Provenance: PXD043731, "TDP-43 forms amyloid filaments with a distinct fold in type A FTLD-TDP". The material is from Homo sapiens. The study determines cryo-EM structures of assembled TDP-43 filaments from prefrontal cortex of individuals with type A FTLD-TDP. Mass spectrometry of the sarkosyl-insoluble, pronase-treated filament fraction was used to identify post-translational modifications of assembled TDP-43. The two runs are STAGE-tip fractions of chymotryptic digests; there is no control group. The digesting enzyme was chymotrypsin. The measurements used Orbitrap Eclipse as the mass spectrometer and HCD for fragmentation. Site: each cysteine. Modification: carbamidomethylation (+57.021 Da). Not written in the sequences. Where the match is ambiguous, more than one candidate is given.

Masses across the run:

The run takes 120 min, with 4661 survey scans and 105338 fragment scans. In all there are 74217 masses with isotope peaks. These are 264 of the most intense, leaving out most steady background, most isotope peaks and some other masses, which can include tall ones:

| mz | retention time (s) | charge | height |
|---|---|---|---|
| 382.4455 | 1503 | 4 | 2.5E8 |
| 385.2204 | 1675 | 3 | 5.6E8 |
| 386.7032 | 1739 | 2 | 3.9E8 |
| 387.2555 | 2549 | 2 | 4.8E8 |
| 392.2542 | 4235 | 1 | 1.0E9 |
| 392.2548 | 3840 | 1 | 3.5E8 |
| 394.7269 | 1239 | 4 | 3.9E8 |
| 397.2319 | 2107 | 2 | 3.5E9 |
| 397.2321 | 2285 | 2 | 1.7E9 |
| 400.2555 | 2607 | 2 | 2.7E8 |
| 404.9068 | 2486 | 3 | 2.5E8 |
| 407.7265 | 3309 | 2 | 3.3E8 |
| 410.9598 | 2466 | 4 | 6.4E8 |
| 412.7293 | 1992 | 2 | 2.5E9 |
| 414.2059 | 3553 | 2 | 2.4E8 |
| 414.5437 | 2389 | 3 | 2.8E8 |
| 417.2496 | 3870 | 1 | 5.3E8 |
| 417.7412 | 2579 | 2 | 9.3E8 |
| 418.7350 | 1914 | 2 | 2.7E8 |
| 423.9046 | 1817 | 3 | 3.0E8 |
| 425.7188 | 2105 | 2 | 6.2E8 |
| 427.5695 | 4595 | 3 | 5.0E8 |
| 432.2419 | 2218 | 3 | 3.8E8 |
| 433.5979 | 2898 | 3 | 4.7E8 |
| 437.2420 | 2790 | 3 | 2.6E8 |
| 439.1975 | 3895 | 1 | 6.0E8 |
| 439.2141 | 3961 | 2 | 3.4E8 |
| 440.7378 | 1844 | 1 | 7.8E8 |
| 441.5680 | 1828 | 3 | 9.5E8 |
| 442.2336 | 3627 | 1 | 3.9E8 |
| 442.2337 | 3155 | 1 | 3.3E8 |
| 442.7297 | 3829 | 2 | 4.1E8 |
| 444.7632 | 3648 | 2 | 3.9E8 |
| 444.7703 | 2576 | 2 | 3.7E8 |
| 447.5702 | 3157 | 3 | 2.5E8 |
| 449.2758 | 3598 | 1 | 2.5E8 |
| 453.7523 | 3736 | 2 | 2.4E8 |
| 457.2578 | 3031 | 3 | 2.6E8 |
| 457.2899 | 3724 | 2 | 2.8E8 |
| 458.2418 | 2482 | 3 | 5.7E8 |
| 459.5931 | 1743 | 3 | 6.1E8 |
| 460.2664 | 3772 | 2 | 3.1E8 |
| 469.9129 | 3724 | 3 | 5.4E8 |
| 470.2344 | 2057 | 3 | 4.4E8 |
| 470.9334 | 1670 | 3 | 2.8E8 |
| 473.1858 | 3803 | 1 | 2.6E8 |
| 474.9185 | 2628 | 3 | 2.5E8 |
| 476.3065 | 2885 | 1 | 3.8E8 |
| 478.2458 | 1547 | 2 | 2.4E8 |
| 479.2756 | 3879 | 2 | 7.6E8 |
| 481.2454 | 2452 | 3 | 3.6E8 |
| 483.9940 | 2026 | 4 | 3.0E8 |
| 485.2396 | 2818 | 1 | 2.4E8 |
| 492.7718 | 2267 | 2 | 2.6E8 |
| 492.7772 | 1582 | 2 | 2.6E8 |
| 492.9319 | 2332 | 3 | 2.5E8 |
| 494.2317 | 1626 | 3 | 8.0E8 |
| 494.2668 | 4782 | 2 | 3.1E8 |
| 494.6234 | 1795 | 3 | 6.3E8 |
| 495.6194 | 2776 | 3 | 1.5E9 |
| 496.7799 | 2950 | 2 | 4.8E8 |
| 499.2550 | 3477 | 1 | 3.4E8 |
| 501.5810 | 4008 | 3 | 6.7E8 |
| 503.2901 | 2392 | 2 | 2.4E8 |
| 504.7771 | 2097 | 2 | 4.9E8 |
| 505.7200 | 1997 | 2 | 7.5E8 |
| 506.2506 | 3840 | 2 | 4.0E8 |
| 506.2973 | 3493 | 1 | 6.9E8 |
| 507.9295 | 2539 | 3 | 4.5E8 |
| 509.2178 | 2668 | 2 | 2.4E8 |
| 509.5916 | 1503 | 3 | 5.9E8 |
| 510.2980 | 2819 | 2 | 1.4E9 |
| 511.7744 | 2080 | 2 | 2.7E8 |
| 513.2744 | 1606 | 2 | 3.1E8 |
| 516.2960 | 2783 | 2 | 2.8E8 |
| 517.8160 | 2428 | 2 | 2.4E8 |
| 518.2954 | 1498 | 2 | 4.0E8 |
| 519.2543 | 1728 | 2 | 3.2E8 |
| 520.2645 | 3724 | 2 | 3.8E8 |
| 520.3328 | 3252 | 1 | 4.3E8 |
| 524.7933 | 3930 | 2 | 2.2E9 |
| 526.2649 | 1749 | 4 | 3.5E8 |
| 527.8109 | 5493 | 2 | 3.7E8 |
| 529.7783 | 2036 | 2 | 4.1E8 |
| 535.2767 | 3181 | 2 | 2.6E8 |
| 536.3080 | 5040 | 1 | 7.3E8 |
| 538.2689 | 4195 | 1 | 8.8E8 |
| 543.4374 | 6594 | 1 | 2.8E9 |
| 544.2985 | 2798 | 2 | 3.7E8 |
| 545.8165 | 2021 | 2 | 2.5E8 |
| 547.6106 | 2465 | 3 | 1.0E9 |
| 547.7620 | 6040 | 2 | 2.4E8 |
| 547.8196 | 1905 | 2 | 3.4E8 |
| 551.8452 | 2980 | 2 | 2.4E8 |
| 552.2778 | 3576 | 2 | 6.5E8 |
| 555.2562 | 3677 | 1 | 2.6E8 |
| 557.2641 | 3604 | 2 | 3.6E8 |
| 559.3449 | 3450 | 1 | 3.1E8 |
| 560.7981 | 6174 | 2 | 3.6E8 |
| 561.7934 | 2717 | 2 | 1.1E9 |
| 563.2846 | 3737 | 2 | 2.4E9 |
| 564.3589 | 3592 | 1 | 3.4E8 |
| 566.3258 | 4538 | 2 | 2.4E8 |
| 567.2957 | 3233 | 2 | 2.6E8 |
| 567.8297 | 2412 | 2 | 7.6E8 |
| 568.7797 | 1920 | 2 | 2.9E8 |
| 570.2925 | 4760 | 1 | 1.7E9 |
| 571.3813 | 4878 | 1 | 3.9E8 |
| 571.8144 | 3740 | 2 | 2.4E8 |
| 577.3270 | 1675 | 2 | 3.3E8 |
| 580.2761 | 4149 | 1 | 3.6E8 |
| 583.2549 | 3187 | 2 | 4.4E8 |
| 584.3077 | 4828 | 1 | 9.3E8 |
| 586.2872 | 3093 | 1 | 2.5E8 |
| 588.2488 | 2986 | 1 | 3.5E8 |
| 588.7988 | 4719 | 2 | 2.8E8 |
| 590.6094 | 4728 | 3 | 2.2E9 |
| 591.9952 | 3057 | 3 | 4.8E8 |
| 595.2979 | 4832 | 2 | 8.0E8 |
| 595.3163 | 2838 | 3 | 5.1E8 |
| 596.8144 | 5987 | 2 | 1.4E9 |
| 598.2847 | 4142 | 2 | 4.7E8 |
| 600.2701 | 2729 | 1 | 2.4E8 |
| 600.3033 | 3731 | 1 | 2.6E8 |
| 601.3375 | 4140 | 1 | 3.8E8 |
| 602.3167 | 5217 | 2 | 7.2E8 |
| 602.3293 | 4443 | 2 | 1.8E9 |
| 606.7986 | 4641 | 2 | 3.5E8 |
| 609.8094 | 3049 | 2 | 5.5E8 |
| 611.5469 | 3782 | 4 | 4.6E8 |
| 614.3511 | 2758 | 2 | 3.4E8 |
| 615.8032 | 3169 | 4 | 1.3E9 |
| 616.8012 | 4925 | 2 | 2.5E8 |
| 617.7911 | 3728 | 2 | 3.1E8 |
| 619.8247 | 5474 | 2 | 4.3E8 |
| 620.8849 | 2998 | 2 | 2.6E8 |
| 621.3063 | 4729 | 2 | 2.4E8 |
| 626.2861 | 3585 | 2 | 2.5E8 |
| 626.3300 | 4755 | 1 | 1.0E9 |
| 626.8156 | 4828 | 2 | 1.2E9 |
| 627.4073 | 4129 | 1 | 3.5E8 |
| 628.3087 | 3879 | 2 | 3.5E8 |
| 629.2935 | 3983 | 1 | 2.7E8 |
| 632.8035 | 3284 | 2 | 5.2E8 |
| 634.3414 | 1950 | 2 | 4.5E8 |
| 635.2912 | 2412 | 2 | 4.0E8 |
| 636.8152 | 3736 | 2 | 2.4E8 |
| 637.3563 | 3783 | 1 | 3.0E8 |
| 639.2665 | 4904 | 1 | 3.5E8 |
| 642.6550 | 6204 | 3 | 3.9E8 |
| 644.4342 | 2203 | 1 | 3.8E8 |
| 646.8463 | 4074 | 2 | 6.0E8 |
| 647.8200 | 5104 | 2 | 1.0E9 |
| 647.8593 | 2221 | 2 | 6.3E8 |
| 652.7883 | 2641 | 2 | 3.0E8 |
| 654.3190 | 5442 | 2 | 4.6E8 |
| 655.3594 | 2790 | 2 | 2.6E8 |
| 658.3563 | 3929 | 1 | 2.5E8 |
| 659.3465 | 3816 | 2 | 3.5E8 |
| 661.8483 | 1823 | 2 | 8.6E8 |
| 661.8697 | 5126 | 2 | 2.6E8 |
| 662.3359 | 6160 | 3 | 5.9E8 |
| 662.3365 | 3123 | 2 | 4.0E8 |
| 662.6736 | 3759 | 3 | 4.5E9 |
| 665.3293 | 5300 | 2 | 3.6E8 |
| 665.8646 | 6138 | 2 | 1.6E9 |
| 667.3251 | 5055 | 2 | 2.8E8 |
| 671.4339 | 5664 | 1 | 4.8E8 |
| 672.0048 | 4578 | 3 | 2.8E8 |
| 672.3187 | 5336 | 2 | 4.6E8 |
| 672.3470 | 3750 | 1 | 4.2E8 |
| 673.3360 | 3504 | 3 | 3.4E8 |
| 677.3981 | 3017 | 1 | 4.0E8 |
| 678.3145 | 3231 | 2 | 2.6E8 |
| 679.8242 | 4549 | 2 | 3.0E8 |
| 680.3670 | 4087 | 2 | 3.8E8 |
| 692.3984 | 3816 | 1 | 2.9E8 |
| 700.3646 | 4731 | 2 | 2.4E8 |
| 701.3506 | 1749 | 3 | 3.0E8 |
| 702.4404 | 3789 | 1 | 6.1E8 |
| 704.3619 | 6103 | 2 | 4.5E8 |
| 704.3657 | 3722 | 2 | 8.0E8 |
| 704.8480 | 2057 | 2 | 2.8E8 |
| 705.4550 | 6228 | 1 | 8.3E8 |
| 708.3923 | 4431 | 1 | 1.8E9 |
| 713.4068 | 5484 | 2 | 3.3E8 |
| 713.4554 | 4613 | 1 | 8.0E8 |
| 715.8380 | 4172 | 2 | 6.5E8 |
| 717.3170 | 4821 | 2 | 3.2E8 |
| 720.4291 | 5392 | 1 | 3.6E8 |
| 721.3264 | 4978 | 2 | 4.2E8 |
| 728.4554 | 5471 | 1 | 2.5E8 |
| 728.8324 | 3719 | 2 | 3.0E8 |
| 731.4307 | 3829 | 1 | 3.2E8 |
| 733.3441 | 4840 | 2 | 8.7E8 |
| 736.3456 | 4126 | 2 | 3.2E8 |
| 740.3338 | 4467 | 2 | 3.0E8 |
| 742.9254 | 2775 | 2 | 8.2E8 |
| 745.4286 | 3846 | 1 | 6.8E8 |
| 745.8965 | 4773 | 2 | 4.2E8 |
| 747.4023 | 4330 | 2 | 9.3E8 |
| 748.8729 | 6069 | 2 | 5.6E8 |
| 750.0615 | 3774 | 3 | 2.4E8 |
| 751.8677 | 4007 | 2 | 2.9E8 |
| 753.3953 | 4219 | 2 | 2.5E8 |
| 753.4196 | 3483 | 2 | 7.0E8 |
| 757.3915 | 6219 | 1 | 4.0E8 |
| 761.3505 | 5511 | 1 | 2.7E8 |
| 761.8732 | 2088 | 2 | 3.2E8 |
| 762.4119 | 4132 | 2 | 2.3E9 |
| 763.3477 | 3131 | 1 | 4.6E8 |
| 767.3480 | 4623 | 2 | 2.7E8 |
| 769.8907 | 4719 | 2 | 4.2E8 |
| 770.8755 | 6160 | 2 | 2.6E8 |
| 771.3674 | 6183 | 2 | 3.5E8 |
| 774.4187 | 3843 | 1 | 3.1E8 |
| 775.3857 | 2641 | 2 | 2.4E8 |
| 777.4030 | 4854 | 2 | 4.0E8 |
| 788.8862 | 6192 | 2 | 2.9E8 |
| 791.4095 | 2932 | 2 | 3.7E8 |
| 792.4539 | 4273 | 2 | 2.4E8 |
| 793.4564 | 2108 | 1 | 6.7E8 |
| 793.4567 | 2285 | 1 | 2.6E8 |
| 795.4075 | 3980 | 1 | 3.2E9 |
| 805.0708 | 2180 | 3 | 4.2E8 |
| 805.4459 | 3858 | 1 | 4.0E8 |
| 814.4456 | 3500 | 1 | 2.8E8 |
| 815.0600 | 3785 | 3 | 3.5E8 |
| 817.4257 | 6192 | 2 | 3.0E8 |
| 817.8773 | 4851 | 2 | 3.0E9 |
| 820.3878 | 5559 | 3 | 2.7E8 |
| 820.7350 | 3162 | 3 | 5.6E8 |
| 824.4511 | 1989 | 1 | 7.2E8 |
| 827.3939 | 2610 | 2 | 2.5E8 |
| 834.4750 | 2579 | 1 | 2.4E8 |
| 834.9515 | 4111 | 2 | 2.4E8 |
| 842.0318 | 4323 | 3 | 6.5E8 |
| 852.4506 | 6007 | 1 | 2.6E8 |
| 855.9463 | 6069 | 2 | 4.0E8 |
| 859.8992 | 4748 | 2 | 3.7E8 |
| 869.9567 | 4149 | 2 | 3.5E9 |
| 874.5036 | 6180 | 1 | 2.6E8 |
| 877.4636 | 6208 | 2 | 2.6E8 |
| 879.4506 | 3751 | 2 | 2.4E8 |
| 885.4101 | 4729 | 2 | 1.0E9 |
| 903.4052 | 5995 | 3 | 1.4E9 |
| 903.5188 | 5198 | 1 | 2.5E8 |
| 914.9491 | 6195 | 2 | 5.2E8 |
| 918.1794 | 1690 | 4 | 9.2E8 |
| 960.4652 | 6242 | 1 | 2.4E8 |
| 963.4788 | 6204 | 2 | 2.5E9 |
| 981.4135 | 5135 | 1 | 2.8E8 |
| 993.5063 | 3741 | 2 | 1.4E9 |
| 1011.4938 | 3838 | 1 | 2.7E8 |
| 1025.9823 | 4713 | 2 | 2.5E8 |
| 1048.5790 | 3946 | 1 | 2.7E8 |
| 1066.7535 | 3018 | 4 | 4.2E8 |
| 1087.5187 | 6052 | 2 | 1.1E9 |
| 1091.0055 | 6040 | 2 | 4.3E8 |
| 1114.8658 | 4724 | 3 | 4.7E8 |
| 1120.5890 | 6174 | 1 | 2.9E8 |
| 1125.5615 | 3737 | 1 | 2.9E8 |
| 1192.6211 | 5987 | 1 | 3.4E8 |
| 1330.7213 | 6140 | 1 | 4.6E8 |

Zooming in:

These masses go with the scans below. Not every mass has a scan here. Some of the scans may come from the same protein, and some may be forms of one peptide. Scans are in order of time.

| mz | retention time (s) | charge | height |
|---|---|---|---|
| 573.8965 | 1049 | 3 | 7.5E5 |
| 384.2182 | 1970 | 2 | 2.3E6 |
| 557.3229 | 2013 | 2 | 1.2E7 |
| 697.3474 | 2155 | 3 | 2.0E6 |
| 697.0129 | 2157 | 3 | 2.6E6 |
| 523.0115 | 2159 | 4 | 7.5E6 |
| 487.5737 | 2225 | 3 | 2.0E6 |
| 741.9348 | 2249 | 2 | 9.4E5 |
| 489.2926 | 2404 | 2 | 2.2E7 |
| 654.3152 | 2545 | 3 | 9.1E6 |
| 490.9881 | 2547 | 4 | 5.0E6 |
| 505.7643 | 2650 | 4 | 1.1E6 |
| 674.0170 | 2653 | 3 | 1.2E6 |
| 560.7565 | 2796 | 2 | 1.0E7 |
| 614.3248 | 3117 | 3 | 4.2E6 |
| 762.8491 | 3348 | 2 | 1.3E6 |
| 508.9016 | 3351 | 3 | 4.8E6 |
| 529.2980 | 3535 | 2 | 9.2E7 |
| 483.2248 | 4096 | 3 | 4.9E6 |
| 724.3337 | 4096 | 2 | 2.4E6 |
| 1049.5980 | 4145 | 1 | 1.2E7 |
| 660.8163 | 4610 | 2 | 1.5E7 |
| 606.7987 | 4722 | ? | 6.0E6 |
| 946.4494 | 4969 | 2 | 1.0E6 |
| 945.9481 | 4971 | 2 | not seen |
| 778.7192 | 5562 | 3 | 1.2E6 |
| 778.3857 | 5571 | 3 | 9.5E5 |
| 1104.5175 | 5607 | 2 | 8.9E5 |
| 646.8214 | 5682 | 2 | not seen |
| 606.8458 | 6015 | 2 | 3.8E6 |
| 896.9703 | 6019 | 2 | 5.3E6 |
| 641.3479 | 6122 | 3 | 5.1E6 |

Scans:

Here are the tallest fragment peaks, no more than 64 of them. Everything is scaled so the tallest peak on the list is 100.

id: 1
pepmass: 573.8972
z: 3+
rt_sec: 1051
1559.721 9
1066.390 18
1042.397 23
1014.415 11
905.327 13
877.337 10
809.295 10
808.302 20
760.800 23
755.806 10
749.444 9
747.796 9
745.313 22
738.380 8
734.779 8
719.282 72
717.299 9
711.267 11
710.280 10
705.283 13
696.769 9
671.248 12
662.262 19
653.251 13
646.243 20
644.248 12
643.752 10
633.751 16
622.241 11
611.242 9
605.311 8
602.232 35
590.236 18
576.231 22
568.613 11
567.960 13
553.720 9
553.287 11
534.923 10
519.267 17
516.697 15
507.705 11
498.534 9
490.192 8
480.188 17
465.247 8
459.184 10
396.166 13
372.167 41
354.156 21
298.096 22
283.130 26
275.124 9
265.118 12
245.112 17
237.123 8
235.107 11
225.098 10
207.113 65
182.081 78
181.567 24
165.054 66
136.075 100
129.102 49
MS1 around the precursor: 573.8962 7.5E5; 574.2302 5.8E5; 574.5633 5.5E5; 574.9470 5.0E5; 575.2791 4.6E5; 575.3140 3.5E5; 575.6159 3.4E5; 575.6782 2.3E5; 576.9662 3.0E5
Assigned peaks: 136.075 Y immonium | 182.081 y1 | 207.113 a2 | 225.098 internal HS | 235.107 b2 | 265.118 y2-18 | 275.124 internal HH | 283.130 y2 | 298.096 internal HC | 354.156 b3-18 | 372.167 b3 | 396.166 internal HSGN | 590.236 b9^2+ | 633.751 b10^2+ | 646.243 b5 | 653.251 b11-18^2+ | 662.262 b11^2+ | 710.280 b12-18^2+ | 719.282 b12^2+ | 734.779 y12-17^2+ | 745.313 b6 | 760.800 b13-18^2+ | 808.302 y13-17^2+ | 905.327 b7 | 1042.397 b8
Sequence: SFHCNVCHHSGNTY
Conf.: 99%
Next best: none close
From: Set1/Ash2 histone methyltransferase complex subunit ASH2 (ASH2L, Q9UBL3)

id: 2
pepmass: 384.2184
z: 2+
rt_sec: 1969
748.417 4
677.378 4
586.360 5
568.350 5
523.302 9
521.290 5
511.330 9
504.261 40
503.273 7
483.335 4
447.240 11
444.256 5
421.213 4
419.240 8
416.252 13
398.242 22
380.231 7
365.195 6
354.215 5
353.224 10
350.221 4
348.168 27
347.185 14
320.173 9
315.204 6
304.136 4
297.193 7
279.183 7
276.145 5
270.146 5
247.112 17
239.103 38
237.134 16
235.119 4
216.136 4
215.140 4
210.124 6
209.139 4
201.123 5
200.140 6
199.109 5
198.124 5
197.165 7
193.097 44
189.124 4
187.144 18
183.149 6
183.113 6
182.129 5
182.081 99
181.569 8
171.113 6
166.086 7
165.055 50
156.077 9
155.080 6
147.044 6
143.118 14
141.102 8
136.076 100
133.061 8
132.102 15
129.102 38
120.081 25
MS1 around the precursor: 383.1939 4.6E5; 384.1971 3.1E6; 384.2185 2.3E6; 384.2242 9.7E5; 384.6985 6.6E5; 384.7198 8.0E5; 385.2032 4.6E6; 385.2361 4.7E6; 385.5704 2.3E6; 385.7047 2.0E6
Assigned peaks: 136.076 Y immonium | 182.081 y1 | 198.124 b2-18 | 199.109 b2-17 | 216.136 b2 | 239.103 y2 | 297.193 b3-18 | 315.204 b3 | 398.242 b4-18 | 416.252 b4 | 511.330 b5-18 | 568.350 b6-18 | 586.360 b6
Sequence: KSVTLGY
Conf.: 99%
Next best: none close
From: Double-stranded RNA-specific adenosine deaminase (ADAR, P55265)

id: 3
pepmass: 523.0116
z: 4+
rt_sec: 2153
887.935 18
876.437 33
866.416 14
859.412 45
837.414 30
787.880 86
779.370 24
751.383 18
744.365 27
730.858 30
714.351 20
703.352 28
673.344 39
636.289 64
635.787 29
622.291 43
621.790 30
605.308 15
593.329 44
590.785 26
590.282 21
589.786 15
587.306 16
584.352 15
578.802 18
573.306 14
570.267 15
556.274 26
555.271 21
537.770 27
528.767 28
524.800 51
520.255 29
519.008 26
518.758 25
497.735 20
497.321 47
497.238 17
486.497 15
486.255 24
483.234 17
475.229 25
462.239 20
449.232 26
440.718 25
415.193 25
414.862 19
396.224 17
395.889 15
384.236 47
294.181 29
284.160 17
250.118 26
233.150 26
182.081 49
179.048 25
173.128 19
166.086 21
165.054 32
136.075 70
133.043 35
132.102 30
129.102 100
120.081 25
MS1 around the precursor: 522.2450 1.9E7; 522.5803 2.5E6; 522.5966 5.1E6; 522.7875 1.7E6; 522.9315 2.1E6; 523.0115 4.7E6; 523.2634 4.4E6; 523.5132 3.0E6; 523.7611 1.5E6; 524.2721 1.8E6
Assigned peaks: 120.081 F immonium | 133.043 C(cam) immonium | 166.086 y1 | 395.889 y10^3+ | 396.224 y10^3+ iso1 | 449.232 y11^3+ | 518.758 prec-17^4+ | 519.008 prec-17^4+ iso1 | 524.800 y9^2+ | 593.329 y10^2+ | 673.344 y11^2+ | 730.858 y12^2+ | 779.370 y13-17^2+ | 787.880 y13^2+ | 837.414 y14^2+ | 887.935 y15^2+
Sequence: KGETVNDCHAEIISRRGF
Conf.: 90%
Next best: none close
From: Double-stranded RNA-specific adenosine deaminase (ADAR, P55265)

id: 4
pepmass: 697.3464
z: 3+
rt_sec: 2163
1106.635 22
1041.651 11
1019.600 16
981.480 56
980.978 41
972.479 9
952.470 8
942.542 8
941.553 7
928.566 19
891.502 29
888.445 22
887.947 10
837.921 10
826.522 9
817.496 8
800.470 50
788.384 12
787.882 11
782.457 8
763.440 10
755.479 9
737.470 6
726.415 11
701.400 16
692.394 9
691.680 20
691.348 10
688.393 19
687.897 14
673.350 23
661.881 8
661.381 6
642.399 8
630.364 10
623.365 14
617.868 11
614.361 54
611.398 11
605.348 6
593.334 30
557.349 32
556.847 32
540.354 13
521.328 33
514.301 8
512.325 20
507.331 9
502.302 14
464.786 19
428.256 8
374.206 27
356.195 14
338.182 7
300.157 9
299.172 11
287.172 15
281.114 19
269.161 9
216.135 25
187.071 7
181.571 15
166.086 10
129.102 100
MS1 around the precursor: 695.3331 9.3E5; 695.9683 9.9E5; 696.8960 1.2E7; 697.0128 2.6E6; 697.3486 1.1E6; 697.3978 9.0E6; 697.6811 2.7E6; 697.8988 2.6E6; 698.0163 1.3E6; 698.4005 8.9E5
Assigned peaks: 166.086 y1 | 287.172 a3 | 593.334 y10^2+ | 673.350 y11^2+ | 691.348 prec-17^3+ | 691.680 prec-17^3+ iso1 | 787.882 y13^2+ | 788.384 y13^2+ iso1 | 887.947 y15^2+ | 888.445 y15^2+ iso1 | 952.470 y16^2+ | 980.978 y17^2+ | 981.480 y17^2+ iso1
Sequence: KGETVNDCHAEIISRRGF via the M+1 peak
Conf.: 90%
Next best: none close
From: Double-stranded RNA-specific adenosine deaminase (ADAR, P55265)

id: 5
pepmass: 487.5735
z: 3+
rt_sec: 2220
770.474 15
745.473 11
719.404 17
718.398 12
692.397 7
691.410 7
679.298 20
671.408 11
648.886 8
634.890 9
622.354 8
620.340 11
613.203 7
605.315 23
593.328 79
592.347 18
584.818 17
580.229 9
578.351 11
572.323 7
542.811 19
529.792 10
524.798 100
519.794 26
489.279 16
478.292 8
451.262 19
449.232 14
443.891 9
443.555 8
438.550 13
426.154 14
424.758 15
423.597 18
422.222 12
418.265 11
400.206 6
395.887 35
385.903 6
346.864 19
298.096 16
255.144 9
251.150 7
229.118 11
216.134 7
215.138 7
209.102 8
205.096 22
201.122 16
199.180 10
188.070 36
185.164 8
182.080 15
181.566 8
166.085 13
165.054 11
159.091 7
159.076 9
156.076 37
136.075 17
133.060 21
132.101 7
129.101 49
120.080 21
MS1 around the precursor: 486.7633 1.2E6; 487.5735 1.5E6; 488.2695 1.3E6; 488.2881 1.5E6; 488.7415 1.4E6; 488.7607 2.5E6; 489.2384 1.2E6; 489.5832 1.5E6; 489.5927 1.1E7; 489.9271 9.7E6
Against scan 3, the neutral mass is about 628.32 Da lighter. Shared peaks include that scan's y1, y9^2+, y10^2+, y10^3+ and y11^3+.
Assigned peaks: 120.080 F immonium | 166.085 y1 | 205.096 y2-18 | 298.096 b5-18^2+ | 395.887 y10^3+ | 424.758 y7^2+ | 449.232 y11^3+ | 489.279 y8^2+ | 524.798 y9^2+ | 584.818 y10-17^2+ | 593.328 y10^2+ | 605.315 y5-17 | 613.203 b5 | 718.398 y6-17
Sequence: DCHAEIISRRGF
Conf.: 99%
Next best: none close
From: Double-stranded RNA-specific adenosine deaminase (ADAR, P55265)

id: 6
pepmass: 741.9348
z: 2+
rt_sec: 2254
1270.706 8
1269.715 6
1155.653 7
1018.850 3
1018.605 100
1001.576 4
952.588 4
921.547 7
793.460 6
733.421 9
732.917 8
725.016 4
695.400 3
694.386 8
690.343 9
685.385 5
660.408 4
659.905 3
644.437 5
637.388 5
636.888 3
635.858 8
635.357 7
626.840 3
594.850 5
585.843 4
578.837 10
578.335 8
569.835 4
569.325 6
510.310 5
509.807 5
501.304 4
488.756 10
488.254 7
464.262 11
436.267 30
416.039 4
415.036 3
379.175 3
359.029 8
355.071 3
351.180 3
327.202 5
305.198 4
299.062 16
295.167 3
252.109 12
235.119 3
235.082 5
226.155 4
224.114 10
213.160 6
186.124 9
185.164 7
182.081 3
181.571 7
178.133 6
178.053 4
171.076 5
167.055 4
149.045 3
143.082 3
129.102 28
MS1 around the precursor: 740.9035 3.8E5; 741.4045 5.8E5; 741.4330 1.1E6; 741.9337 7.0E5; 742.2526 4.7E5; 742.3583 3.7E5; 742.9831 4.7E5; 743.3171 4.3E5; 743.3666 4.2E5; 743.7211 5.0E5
Assigned peaks: 182.081 y1 | 185.164 a2 | 213.160 b2 | 224.114 internal NH-28 | 226.155 internal PK | 235.119 internal HP | 252.109 internal NH | 295.167 y2 | 327.202 b3 | 351.180 internal VNH | 436.267 a4 | 464.262 b4 | 501.304 b9^2+ | 509.807 y9^2+ | 510.310 y9^2+ iso1 | 569.325 y10-18^2+ | 578.335 y10^2+ | 578.837 y10^2+ iso1 | 585.843 b11-17^2+ | 626.840 y11-17^2+ | 635.357 y11^2+ | 635.858 y11^2+ iso1 | 694.386 y6 | 732.917 prec-17^2+ | 733.421 prec-17^2+ iso1 | 793.460 y7 | 921.547 y8 | 1001.576 y9-17 | 1018.605 y9 | 1155.653 y10 | 1269.715 y11
Sequence: IVNHPKVGRVSIY via the M+1 peak
Conf.: 99%
Next best: none close
From: Double-stranded RNA-specific adenosine deaminase (ADAR, P55265)

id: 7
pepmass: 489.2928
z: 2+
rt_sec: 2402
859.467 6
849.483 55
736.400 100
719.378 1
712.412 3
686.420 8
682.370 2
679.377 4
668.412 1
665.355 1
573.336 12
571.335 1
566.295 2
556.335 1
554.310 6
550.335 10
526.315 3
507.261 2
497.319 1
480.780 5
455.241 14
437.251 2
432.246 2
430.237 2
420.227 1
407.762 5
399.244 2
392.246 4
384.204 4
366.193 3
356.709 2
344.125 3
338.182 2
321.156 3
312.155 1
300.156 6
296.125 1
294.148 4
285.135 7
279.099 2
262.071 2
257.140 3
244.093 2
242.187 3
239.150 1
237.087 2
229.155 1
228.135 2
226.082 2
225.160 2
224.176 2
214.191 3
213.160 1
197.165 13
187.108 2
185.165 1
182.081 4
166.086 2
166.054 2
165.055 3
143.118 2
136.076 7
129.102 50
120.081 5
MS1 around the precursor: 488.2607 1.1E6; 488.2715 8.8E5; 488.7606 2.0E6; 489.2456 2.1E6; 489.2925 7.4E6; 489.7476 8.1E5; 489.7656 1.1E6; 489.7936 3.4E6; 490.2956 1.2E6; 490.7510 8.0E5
Assigned peaks: 136.076 Y immonium | 182.081 y1 | 185.165 internal LV-28 | 213.160 internal LV | 214.191 a2 | 224.176 b2-18 | 225.160 b2-17 | 242.187 b2 | 300.156 internal IGE | 321.156 y2-17 | 338.182 y2 | 420.227 y3-17 | 437.251 y3 | 480.780 prec-17^2+ | 550.335 y4 | 679.377 y5 | 719.378 y6-17 | 736.400 y6 | 849.483 y7
Sequence: KIGELVRY
Conf.: 99%
Next best: none close
From: Double-stranded RNA-specific adenosine deaminase (ADAR, P55265)

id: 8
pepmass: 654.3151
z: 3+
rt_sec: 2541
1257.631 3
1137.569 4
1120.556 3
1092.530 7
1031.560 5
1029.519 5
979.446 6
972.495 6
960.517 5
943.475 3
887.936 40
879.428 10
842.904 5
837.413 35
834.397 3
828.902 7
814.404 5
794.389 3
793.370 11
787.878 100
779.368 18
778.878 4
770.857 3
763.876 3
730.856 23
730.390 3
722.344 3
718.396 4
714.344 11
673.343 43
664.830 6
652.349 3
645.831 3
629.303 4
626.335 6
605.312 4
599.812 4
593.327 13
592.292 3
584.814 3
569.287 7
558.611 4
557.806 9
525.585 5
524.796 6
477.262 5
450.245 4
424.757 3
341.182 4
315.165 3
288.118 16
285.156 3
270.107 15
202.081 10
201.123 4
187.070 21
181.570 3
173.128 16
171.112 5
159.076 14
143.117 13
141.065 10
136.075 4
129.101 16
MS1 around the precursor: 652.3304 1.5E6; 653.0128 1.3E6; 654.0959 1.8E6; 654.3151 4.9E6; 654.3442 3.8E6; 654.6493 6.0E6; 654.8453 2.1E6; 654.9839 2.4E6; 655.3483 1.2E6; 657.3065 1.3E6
Compared with scan 3, the neutral mass is about 128.09 Da lighter. Shared peaks include that scan's y9^2+, y10^2+, y11^2+, y12^2+, y13^2+, y14^2+ and y15^2+.
Assigned peaks: 159.076 a2 | 173.128 internal TV-28 | 187.070 b2 | 201.123 internal TV | 270.107 b3-18 | 288.118 b3 | 315.165 internal TVN | 424.757 y7^2+ | 524.796 y9^2+ | 558.611 y14^3+ | 584.814 y10-17^2+ | 592.292 y15^3+ | 593.327 y10^2+ | 605.312 y5-17 | 664.830 y11-17^2+ | 673.343 y11^2+ | 718.396 y6-17 | 722.344 y12-17^2+ | 730.856 y12^2+ | 778.878 y13-18^2+ | 779.368 y13-17^2+ | 787.878 y13^2+ | 828.902 y14-17^2+ | 837.413 y14^2+ | 879.428 y15-17^2+ | 887.936 y15^2+ | 960.517 y8-17 | 1031.560 y9-17
Sequence: GETVNDCHAEIISRRGF
Conf.: 99%
Next best: none close
From: Double-stranded RNA-specific adenosine deaminase (ADAR, P55265)

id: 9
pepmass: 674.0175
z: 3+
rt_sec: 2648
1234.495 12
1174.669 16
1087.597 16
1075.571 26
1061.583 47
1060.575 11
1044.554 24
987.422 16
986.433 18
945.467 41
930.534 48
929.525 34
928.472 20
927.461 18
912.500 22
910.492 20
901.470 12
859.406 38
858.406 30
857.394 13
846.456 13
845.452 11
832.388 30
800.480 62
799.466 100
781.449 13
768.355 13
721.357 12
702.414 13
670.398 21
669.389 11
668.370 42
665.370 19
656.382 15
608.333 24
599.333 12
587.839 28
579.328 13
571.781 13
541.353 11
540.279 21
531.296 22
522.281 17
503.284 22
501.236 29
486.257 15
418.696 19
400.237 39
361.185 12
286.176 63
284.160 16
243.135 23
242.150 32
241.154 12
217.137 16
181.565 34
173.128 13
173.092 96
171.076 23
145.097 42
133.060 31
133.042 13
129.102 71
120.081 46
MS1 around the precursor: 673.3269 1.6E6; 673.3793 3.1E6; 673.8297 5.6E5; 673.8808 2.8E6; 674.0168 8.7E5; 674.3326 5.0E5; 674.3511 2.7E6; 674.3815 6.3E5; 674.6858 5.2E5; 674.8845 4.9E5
Assigned peaks: 120.081 F immonium | 243.135 y5-18^2+ | 400.237 y8^2+ | 486.257 y5-17 | 503.284 y5 | 540.279 internal PAKGGE | 702.414 y7 | 781.449 y8-18 | 799.466 y8 | 832.388 b8 | 901.470 y17-17^2+ | 910.492 y9-18 | 927.461 b9-18 | 928.472 b9-18 iso1 | 945.467 b9 | 1075.571 y10
Sequence: NSQTAKDSIFEPAKGGEKL
Conf.: 90%
Next best: none close
From: Double-stranded RNA-specific adenosine deaminase (ADAR, P55265)

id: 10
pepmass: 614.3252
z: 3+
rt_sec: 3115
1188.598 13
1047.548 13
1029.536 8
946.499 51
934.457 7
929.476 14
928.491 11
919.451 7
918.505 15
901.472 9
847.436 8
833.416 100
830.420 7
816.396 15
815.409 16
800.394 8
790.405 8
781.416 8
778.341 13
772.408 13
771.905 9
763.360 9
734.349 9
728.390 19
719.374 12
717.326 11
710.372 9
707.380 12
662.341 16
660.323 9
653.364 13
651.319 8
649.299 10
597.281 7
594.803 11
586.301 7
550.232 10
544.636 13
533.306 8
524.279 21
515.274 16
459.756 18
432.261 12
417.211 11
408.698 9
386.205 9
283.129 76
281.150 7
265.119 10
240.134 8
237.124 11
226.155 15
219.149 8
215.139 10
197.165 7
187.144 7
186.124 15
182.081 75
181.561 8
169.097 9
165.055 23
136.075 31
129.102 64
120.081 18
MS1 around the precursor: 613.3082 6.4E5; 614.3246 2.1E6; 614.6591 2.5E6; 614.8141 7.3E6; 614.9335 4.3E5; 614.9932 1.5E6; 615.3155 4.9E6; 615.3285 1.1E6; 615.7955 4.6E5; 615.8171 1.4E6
Assigned peaks: 120.081 F immonium | 136.075 Y immonium | 182.081 y1 | 281.150 y2 | 594.803 b11^2+ | 653.364 y5 | 707.380 b13^2+ | 728.390 b7 | 771.905 b14-18^2+ | 772.408 b14-17^2+ | 800.394 y14^2+ | 1188.598 b11
Sequence: KLVDQSGPPHEPKFVY
Conf.: 90%
Next best: none close
From: Double-stranded RNA-specific adenosine deaminase (ADAR, P55265)
Likely also present: VGKFTEGNITY/2 at m/z 614.81, with 283.129 y2 | 432.261 b4 | 533.306 b5 | 719.374 b7 | 833.416 b8 | 946.499 b9 | 1047.548 b10

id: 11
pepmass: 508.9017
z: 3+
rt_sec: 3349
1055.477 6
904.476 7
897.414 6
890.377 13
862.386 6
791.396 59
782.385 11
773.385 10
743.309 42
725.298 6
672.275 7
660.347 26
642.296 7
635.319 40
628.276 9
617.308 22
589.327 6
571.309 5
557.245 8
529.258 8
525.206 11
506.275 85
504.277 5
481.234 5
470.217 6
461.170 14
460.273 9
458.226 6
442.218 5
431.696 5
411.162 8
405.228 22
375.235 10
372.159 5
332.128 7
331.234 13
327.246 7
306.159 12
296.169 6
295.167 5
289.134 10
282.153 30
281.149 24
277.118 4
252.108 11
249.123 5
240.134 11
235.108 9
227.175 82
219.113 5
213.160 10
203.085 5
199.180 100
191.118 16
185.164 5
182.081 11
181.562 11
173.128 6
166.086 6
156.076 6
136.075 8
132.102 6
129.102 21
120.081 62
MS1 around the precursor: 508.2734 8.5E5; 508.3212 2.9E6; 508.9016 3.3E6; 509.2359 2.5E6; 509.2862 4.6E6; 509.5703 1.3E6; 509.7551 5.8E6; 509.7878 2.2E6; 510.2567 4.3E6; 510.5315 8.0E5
Assigned peaks: 120.081 F immonium | 191.118 a2 | 219.113 b2 | 289.134 y2-17 | 306.159 y2 | 372.159 b7^2+ | 405.228 y3 | 411.162 internal HSAD | 442.218 a4 | 470.217 b4 | 506.275 y4 | 557.245 b5 | 617.308 y5-18 | 635.319 y5 | 725.298 b7-18 | 743.309 b7 | 782.385 y6 | 862.386 a8 | 890.377 b8 | 897.414 y7 | 1055.477 y9
Sequence: AFNHSADFETVRM
Conf.: 99%
Next best: none close
From: Actin-related protein 2 (ACTR2, P61160)

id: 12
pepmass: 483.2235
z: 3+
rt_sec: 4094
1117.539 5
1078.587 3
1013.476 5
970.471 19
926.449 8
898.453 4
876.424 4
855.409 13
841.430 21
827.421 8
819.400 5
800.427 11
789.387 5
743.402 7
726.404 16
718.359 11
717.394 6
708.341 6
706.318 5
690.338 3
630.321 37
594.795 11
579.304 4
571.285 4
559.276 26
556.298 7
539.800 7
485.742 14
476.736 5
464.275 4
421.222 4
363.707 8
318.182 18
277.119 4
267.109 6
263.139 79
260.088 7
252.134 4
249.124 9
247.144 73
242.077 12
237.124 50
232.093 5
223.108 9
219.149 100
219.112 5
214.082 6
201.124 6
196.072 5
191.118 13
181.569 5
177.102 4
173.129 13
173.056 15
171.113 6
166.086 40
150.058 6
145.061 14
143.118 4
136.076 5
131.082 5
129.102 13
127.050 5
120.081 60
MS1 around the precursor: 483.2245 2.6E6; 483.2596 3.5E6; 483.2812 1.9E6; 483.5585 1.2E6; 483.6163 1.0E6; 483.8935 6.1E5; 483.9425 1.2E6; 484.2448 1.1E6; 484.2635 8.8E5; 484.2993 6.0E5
Assigned peaks: 120.081 F immonium | 143.118 internal GL-28 | 145.061 a2 | 166.086 y1 | 171.113 internal GL | 173.056 b2 | 191.118 internal AF-28 | 219.112 internal AF | 232.093 a3 | 242.077 b3-18 | 249.124 internal FE-28 | 260.088 b3 | 263.139 y2 | 277.119 internal FE | 363.707 y6^2+ | 421.222 y7^2+ | 464.275 internal GLRH | 476.736 y8-18^2+ | 485.742 y8^2+ | 556.298 y4 | 559.276 y9^2+ | 594.795 y10^2+ | 726.404 y6 | 841.430 y7 | 970.471 y8 | 1117.539 y9
Sequence: DGSAFEDGLRHPF
Conf.: 99%
Next best: none close
From: Double-stranded RNA-specific adenosine deaminase (ADAR, P55265)

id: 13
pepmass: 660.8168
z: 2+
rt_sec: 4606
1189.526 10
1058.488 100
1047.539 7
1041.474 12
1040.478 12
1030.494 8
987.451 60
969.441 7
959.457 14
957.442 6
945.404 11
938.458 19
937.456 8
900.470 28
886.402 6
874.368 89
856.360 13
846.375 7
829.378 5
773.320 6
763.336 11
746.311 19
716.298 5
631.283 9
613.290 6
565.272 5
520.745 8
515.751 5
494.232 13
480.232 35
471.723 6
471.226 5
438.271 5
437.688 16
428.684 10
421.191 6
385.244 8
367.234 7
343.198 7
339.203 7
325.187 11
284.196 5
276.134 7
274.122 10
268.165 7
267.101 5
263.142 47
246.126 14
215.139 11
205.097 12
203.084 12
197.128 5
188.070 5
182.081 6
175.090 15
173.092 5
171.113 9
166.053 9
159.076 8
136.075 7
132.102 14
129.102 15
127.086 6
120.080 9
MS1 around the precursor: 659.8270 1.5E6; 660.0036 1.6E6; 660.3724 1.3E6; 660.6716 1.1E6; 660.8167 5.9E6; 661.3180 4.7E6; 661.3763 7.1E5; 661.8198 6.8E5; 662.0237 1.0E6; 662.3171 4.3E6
Assigned peaks: 120.080 F immonium | 132.102 y1 | 159.076 b2 | 175.090 internal AM-28 | 203.084 internal AM | 263.142 y2 | 428.684 b8-18^2+ | 437.688 b8^2+ | 494.232 internal HDQI | 520.745 b10-18^2+ | 631.283 b6 | 746.311 b7 | 846.375 a8 | 856.360 b8-18 | 874.368 b8 | 957.442 y8-17 | 959.457 a9 | 969.441 b9-18 | 987.451 b9 | 1030.494 a10 | 1040.478 b10-18 | 1041.474 b10-18 iso1 | 1058.488 b10 | 1189.526 b11
Sequence: TGSTFHDQIAML
Conf.: 98%
Next best: none close
From: Double-stranded RNA-specific adenosine deaminase (ADAR, P55265)

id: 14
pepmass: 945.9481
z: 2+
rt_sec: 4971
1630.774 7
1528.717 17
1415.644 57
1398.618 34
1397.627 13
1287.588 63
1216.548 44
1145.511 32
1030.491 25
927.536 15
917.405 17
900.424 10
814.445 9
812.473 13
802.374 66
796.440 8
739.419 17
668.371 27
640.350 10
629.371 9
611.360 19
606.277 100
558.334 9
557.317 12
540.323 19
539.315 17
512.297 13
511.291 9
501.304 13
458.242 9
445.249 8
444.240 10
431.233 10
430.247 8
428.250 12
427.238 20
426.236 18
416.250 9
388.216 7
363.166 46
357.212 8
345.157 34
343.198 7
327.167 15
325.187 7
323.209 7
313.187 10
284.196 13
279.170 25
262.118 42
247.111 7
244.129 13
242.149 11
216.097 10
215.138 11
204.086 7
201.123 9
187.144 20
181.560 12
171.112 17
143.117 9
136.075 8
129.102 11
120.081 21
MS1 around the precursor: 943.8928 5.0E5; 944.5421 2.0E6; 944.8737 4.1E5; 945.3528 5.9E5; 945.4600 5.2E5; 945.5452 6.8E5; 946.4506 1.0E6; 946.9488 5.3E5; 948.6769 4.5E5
Assigned peaks: 120.081 F immonium | 136.075 Y immonium | 187.144 internal TI-28 | 215.138 internal TI | 216.097 internal NT | 242.149 internal IQ | 262.118 b2 | 313.187 internal IQA | 325.187 internal TIQ-18 | 343.198 internal TIQ | 345.157 b3-18 | 363.166 b3 | 458.242 b4-18 | 802.374 y6 | 917.405 y7 | 1030.491 y8 | 1145.511 y9 | 1216.548 y10 | 1287.588 y11 | 1397.627 y12-18 | 1398.618 y12-17 | 1415.644 y12 | 1528.717 y13
Sequence: FNTIQAADIDTRSEFY
Conf.: 99%
Next best: none close
From: Actin-related protein 2 (ACTR2, P61160)

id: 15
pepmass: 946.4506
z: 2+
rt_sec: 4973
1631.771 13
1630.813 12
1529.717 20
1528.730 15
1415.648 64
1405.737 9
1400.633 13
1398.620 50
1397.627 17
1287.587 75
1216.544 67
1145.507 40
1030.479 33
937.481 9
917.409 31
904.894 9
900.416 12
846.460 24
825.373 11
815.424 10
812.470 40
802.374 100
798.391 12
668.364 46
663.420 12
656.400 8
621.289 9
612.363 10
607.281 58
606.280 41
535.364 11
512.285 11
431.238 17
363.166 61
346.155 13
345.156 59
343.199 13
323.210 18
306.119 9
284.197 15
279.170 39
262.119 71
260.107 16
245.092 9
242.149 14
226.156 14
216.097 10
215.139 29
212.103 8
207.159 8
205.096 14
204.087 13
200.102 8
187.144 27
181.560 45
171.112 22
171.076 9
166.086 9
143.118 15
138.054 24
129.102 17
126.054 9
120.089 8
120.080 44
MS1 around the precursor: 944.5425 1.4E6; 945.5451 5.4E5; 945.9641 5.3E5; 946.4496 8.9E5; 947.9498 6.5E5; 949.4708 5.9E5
Assigned peaks: 120.080 F immonium | 187.144 internal TI-28 | 200.102 internal QA | 215.139 internal TI | 216.097 internal NT | 242.149 internal IQ | 245.092 b2-17 | 262.119 b2 | 343.199 internal TIQ | 345.156 b3-18 | 363.166 b3 | 802.374 y6 | 917.409 y7 | 1030.479 y8 | 1145.507 y9 | 1216.544 y10 | 1287.587 y11 | 1397.627 y12-18 | 1398.620 y12-17 | 1415.648 y12 | 1528.730 y13
Sequence: FNTIQAADIDTRSEFY via the M+1 peak
Conf.: 99%
Next best: none close
From: Actin-related protein 2 (ACTR2, P61160)

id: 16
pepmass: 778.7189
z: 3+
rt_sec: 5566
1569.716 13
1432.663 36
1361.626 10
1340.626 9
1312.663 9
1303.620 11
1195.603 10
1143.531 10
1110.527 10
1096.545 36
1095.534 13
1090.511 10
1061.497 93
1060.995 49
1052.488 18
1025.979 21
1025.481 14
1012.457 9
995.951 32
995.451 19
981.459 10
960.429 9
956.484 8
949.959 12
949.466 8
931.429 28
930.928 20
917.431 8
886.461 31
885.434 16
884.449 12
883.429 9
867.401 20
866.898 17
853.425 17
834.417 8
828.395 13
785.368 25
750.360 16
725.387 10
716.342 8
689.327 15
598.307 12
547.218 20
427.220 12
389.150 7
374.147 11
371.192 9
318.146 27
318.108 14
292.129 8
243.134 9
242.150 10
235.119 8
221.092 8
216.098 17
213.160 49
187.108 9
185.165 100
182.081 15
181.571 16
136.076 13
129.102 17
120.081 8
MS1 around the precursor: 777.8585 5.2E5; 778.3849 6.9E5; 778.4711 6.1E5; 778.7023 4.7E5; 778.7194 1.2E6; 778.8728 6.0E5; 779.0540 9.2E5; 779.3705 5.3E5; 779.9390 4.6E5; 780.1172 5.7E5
Assigned peaks: 136.076 Y immonium | 185.165 a2 | 213.160 b2 | 243.134 y2-18 | 371.192 y3-18 | 689.327 y5 | 917.431 y7 | 1025.481 y17^2+ | 1025.979 y17^2+ iso1 | 1052.488 y18-17^2+ | 1060.995 y18^2+ | 1061.497 y18^2+ iso1 | 1110.527 y19^2+
Sequence: IVAGGYDERVLENVEHYQEL via the M+1 peak
Conf.: 90%
Next best: none close
From: Alpha-1,3/1,6-mannosyltransferase ALG2 (ALG2, Q9H553)

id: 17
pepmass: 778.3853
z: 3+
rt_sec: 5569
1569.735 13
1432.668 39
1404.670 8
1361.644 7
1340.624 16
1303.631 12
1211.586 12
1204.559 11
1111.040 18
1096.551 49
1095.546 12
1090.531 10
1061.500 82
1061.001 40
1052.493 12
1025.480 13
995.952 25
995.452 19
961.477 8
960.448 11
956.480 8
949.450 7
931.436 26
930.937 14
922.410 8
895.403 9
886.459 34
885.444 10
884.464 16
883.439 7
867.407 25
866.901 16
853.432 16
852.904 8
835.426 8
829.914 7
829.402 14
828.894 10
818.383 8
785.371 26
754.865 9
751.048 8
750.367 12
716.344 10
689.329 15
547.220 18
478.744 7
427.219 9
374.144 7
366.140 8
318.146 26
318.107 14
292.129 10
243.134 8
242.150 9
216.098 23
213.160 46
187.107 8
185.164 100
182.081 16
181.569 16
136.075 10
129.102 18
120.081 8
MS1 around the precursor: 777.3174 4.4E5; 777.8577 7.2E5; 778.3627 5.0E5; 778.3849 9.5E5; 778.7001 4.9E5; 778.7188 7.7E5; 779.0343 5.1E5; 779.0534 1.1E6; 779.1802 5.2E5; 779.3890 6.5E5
Assigned peaks: 136.075 Y immonium | 185.164 a2 | 213.160 b2 | 243.134 y2-18 | 689.329 y5 | 961.477 b9 | 1025.480 y17^2+ | 1052.493 y18-17^2+ | 1061.001 y18^2+ | 1061.500 y18^2+ iso1
Sequence: IVAGGYDERVLENVEHYQEL
Conf.: 90%
Next best: none close
From: Alpha-1,3/1,6-mannosyltransferase ALG2 (ALG2, Q9H553)

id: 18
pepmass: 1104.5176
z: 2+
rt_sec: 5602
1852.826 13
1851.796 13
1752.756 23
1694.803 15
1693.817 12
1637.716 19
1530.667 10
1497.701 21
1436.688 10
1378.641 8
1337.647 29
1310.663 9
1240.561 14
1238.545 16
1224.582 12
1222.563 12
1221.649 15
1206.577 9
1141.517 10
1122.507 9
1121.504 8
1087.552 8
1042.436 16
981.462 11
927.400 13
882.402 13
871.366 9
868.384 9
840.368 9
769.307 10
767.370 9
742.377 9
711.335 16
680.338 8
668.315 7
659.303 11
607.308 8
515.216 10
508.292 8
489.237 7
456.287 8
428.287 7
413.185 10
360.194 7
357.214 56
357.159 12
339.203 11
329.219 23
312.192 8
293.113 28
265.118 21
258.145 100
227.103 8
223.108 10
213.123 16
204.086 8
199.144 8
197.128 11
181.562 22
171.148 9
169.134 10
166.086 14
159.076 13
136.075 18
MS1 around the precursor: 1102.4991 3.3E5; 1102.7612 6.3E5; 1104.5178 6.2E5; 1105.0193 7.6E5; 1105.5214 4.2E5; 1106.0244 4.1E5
Assigned peaks: 136.075 Y immonium | 159.076 b2 | 166.086 y1 | 169.134 internal PV-28 | 171.148 internal VV-28 | 197.128 internal PV | 199.144 internal VV | 223.108 y2 | 258.145 b3 | 265.118 internal YE-28 | 293.113 internal YE | 329.219 a4 | 339.203 b4-18 | 357.159 internal CPV | 357.214 b4 | 360.194 internal PVY | 428.287 a5 | 456.287 b5 | 489.237 internal PVYE | 515.216 y4 | 711.335 y6 | 871.366 y7 | 1121.504 y9 | 1122.507 y9 iso1 | 1206.577 b13-18 | 1222.563 y10 | 1224.582 b13 | 1337.647 b14 | 1378.641 y12 | 1497.701 b15 | 1637.716 y15 | 1693.817 b17 | 1752.756 y16 | 1851.796 y17
Sequence: TGVVVDSGDGVTHICPVYEGF
Conf.: 99%
Next best: none close
From: Actin-related protein 2 (ACTR2, P61160)

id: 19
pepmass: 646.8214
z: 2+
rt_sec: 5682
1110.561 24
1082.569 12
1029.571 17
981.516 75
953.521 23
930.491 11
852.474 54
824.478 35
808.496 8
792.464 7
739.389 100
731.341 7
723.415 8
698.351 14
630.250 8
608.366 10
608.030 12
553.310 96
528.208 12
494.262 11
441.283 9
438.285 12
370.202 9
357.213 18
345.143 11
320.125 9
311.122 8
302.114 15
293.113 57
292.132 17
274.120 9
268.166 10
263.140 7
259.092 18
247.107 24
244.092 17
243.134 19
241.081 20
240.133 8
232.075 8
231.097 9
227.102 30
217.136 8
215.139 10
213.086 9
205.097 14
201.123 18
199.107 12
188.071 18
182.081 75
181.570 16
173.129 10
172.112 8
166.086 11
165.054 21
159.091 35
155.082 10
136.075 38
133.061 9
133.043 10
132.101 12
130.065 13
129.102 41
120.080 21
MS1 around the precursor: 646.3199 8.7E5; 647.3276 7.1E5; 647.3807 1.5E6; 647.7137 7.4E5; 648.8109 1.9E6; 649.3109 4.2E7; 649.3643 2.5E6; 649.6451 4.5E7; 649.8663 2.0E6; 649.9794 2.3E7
Assigned peaks: 136.075 Y immonium | 159.091 W immonium | 182.081 y1 | 215.139 internal IE-28 | 231.097 internal EE-28 | 241.081 internal EE-18 | 243.134 internal IE | 259.092 internal EE | 274.120 internal DW-28 | 293.113 y2-18 | 302.114 internal DW | 311.122 y2 | 370.202 b6^2+ | 438.285 b4 | 553.310 b5 | 739.389 b6 | 824.478 a7 | 852.474 b7 | 953.521 a8 | 981.516 b8 | 1082.569 a9 | 1110.561 b9
Sequence: RAPIDWIEEY via the M+1 peak
Conf.: 99%
Next best: none close
From: Alpha-1,3/1,6-mannosyltransferase ALG2 (ALG2, Q9H553)

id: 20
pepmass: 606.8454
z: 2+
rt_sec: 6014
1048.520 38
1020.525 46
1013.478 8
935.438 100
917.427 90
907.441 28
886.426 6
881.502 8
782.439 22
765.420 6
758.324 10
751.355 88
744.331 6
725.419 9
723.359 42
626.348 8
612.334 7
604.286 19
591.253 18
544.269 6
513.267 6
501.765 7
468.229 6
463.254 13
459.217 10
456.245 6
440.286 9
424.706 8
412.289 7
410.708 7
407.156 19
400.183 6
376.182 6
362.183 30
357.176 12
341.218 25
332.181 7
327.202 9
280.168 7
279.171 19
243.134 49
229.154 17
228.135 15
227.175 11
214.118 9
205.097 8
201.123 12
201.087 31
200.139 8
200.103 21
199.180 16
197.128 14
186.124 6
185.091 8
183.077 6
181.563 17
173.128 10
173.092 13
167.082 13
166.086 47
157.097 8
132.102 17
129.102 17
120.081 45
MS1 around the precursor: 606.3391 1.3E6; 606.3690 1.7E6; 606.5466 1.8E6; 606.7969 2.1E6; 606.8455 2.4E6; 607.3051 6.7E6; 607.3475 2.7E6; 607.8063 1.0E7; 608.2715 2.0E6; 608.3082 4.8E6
Assigned peaks: 132.102 y1 | 199.180 a2 | 227.175 b2 | 243.134 y2-18 | 332.181 y3 | 341.218 b3 | 412.289 a4 | 440.286 b4 | 626.348 b6 | 725.419 b7 | 765.420 b8-17 | 782.439 b8 | 881.502 b9
Sequence: LINVEGVGVAEL
Conf.: 99%
Next best: none close
From: Actin-related protein 2 (ACTR2, P61160)

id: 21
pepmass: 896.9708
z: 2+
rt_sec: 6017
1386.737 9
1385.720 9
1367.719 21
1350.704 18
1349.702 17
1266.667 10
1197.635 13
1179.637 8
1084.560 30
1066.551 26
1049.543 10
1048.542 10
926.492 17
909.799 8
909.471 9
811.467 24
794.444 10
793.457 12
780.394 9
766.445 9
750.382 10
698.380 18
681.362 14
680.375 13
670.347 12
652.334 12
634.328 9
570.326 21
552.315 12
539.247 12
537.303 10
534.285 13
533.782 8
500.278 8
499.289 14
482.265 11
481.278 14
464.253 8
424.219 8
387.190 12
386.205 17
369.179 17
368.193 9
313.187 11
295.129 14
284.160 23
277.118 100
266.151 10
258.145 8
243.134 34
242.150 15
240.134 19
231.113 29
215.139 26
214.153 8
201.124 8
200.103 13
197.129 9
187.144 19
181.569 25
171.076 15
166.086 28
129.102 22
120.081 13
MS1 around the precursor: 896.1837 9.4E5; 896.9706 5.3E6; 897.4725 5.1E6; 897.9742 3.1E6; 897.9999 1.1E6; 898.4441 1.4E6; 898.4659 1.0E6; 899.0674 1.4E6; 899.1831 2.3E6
Assigned peaks: 120.081 F immonium | 166.086 y1 | 187.144 internal TL-28 | 197.129 internal TL-18 | 200.103 internal AQ | 201.124 internal LS | 214.153 internal QL-28 | 215.139 internal TL | 240.134 b2-18 | 242.150 internal QL | 243.134 internal IE | 258.145 b2 | 277.118 y2-18 | 295.129 y2 | 313.187 internal QLA | 368.193 b3-18 | 369.179 b3-17 | 386.205 b3 | 387.190 internal IDGT | 481.278 b4-18 | 482.265 b4-17 | 499.289 b4 | 533.782 b10-18^2+ | 552.315 b5-18 | 570.326 b5 | 634.328 b12-17^2+ | 680.375 b6-18 | 681.362 b6-17 | 698.380 b6 | 793.457 b7-18 | 794.444 b7-17 | 811.467 b7 | 909.471 b8-17 | 926.492 b8 | 1066.551 b10-18 | 1084.560 b10 | 1179.637 b11-18 | 1197.635 b11 | 1266.667 b12-18 | 1367.719 b13-18 | 1385.720 b13
Sequence: EKQLAQIDGTLSTIEF
Conf.: 99%
Next best: none close
From: Charged multivesicular body protein 4b (CHMP4B, Q9H444) (or a close relative)

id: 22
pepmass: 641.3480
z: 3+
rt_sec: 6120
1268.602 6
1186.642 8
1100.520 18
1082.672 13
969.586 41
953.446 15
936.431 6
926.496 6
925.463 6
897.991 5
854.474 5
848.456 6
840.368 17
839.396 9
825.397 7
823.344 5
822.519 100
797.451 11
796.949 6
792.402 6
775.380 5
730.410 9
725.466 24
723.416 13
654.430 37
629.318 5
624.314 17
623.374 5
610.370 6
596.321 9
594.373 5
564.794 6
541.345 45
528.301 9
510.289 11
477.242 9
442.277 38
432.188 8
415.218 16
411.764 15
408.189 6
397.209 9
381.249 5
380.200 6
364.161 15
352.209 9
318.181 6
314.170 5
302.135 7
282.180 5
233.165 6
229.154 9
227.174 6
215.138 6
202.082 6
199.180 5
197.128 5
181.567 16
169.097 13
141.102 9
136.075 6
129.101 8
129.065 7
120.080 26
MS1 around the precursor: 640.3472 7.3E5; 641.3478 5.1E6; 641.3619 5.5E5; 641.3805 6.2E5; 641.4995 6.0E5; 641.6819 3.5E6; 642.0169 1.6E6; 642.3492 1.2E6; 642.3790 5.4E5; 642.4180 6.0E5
Assigned peaks: 120.080 F immonium | 129.065 b2 | 141.102 internal PA-28 | 169.097 internal PA | 202.082 internal SN | 229.154 y2 | 282.180 internal PAL | 364.161 internal PEH | 381.249 internal PALV | 411.764 y8^2+ | 442.277 y4 | 477.242 internal PEHI | 541.345 y5 | 594.373 internal PALVGR | 610.370 y11^2+ | 624.314 internal PEHIF | 654.430 y6 | 723.416 y13^2+ | 725.466 y7 | 796.949 y14^2+ | 797.451 y14^2+ iso1 | 822.519 y8 | 823.344 b8-17 | 840.368 b8 | 953.446 b9 | 969.586 y9 | 1082.672 y10 | 1100.520 b10 | 1268.602 b12
Sequence: AGSNFPEHIFPALVGRPI
Conf.: 99%
Next best: none close
From: Actin-related protein 2 (ACTR2, P61160)

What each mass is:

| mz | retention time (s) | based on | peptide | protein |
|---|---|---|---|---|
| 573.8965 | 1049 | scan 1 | SFHCNVCHHSGNTY | ASH2L |
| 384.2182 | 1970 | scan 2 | KSVTLGY | ADAR |
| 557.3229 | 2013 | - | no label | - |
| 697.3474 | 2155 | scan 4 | KGETVNDCHAEIISRRGF via the M+1 peak | ADAR |
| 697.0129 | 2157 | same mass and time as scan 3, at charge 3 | KGETVNDCHAEIISRRGF | ADAR |
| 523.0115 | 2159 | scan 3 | KGETVNDCHAEIISRRGF | ADAR |
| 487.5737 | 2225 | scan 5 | DCHAEIISRRGF | ADAR |
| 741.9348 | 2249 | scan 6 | IVNHPKVGRVSIY via the M+1 peak | ADAR |
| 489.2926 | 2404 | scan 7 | KIGELVRY | ADAR |
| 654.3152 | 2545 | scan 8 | GETVNDCHAEIISRRGF | ADAR |
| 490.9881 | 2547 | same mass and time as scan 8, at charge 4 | GETVNDCHAEIISRRGF | ADAR |
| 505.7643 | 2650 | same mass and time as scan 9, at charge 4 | NSQTAKDSIFEPAKGGEKL | ADAR |
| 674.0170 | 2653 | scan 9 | NSQTAKDSIFEPAKGGEKL | ADAR |
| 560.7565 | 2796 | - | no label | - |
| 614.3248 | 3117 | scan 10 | KLVDQSGPPHEPKFVY | ADAR |
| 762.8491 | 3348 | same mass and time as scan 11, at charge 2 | AFNHSADFETVRM | ACTR2 |
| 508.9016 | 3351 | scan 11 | AFNHSADFETVRM | ACTR2 |
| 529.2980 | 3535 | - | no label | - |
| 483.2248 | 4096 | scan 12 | DGSAFEDGLRHPF | ADAR |
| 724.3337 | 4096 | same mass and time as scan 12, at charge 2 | DGSAFEDGLRHPF | ADAR |
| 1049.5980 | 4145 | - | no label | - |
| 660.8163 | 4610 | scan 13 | TGSTFHDQIAML | ADAR |
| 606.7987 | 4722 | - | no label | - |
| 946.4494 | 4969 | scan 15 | FNTIQAADIDTRSEFY via the M+1 peak | ACTR2 |
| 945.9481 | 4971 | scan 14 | FNTIQAADIDTRSEFY | ACTR2 |
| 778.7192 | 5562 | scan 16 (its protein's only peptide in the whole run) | IVAGGYDERVLENVEHYQEL via the M+1 peak | ALG2 (rests on one peptide) |
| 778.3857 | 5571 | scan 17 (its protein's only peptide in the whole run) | IVAGGYDERVLENVEHYQEL | ALG2 (rests on one peptide) |
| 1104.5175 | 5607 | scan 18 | TGVVVDSGDGVTHICPVYEGF | ACTR2 |
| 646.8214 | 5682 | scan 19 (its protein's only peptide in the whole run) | RAPIDWIEEY via the M+1 peak | ALG2 (rests on one peptide) |
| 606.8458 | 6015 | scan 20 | LINVEGVGVAEL | ACTR2 |
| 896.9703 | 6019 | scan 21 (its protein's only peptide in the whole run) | EKQLAQIDGTLSTIEF | CHMP4B (or a close relative) (rests on one peptide) |
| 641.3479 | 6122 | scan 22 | AGSNFPEHIFPALVGRPI | ACTR2 |

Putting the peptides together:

- Scans 2, 3, 4, 5, 6, 7, 8, 9, 10, 12 and 13: 10 peptides of Double-stranded RNA-specific adenosine deaminase (ADAR, P55265). These scans cover residues 715-722, 745-760, 836-847, 902-919, 931-949, 1063-1069 and 1087-1112 of its 1226 residues.
- Scans 11, 14, 15, 18, 20 and 22: 5 peptides of Actin-related protein 2 (ACTR2, P61160). These scans cover residues 23-40, 153-173, 203-215, 270-281 and 283-298 of its 394 residues.
- Scans 16, 17 and 19: 2 peptides of Alpha-1,3/1,6-mannosyltransferase ALG2 (ALG2, Q9H553). These scans cover residues 156-165 and 265-284 of its 416 residues.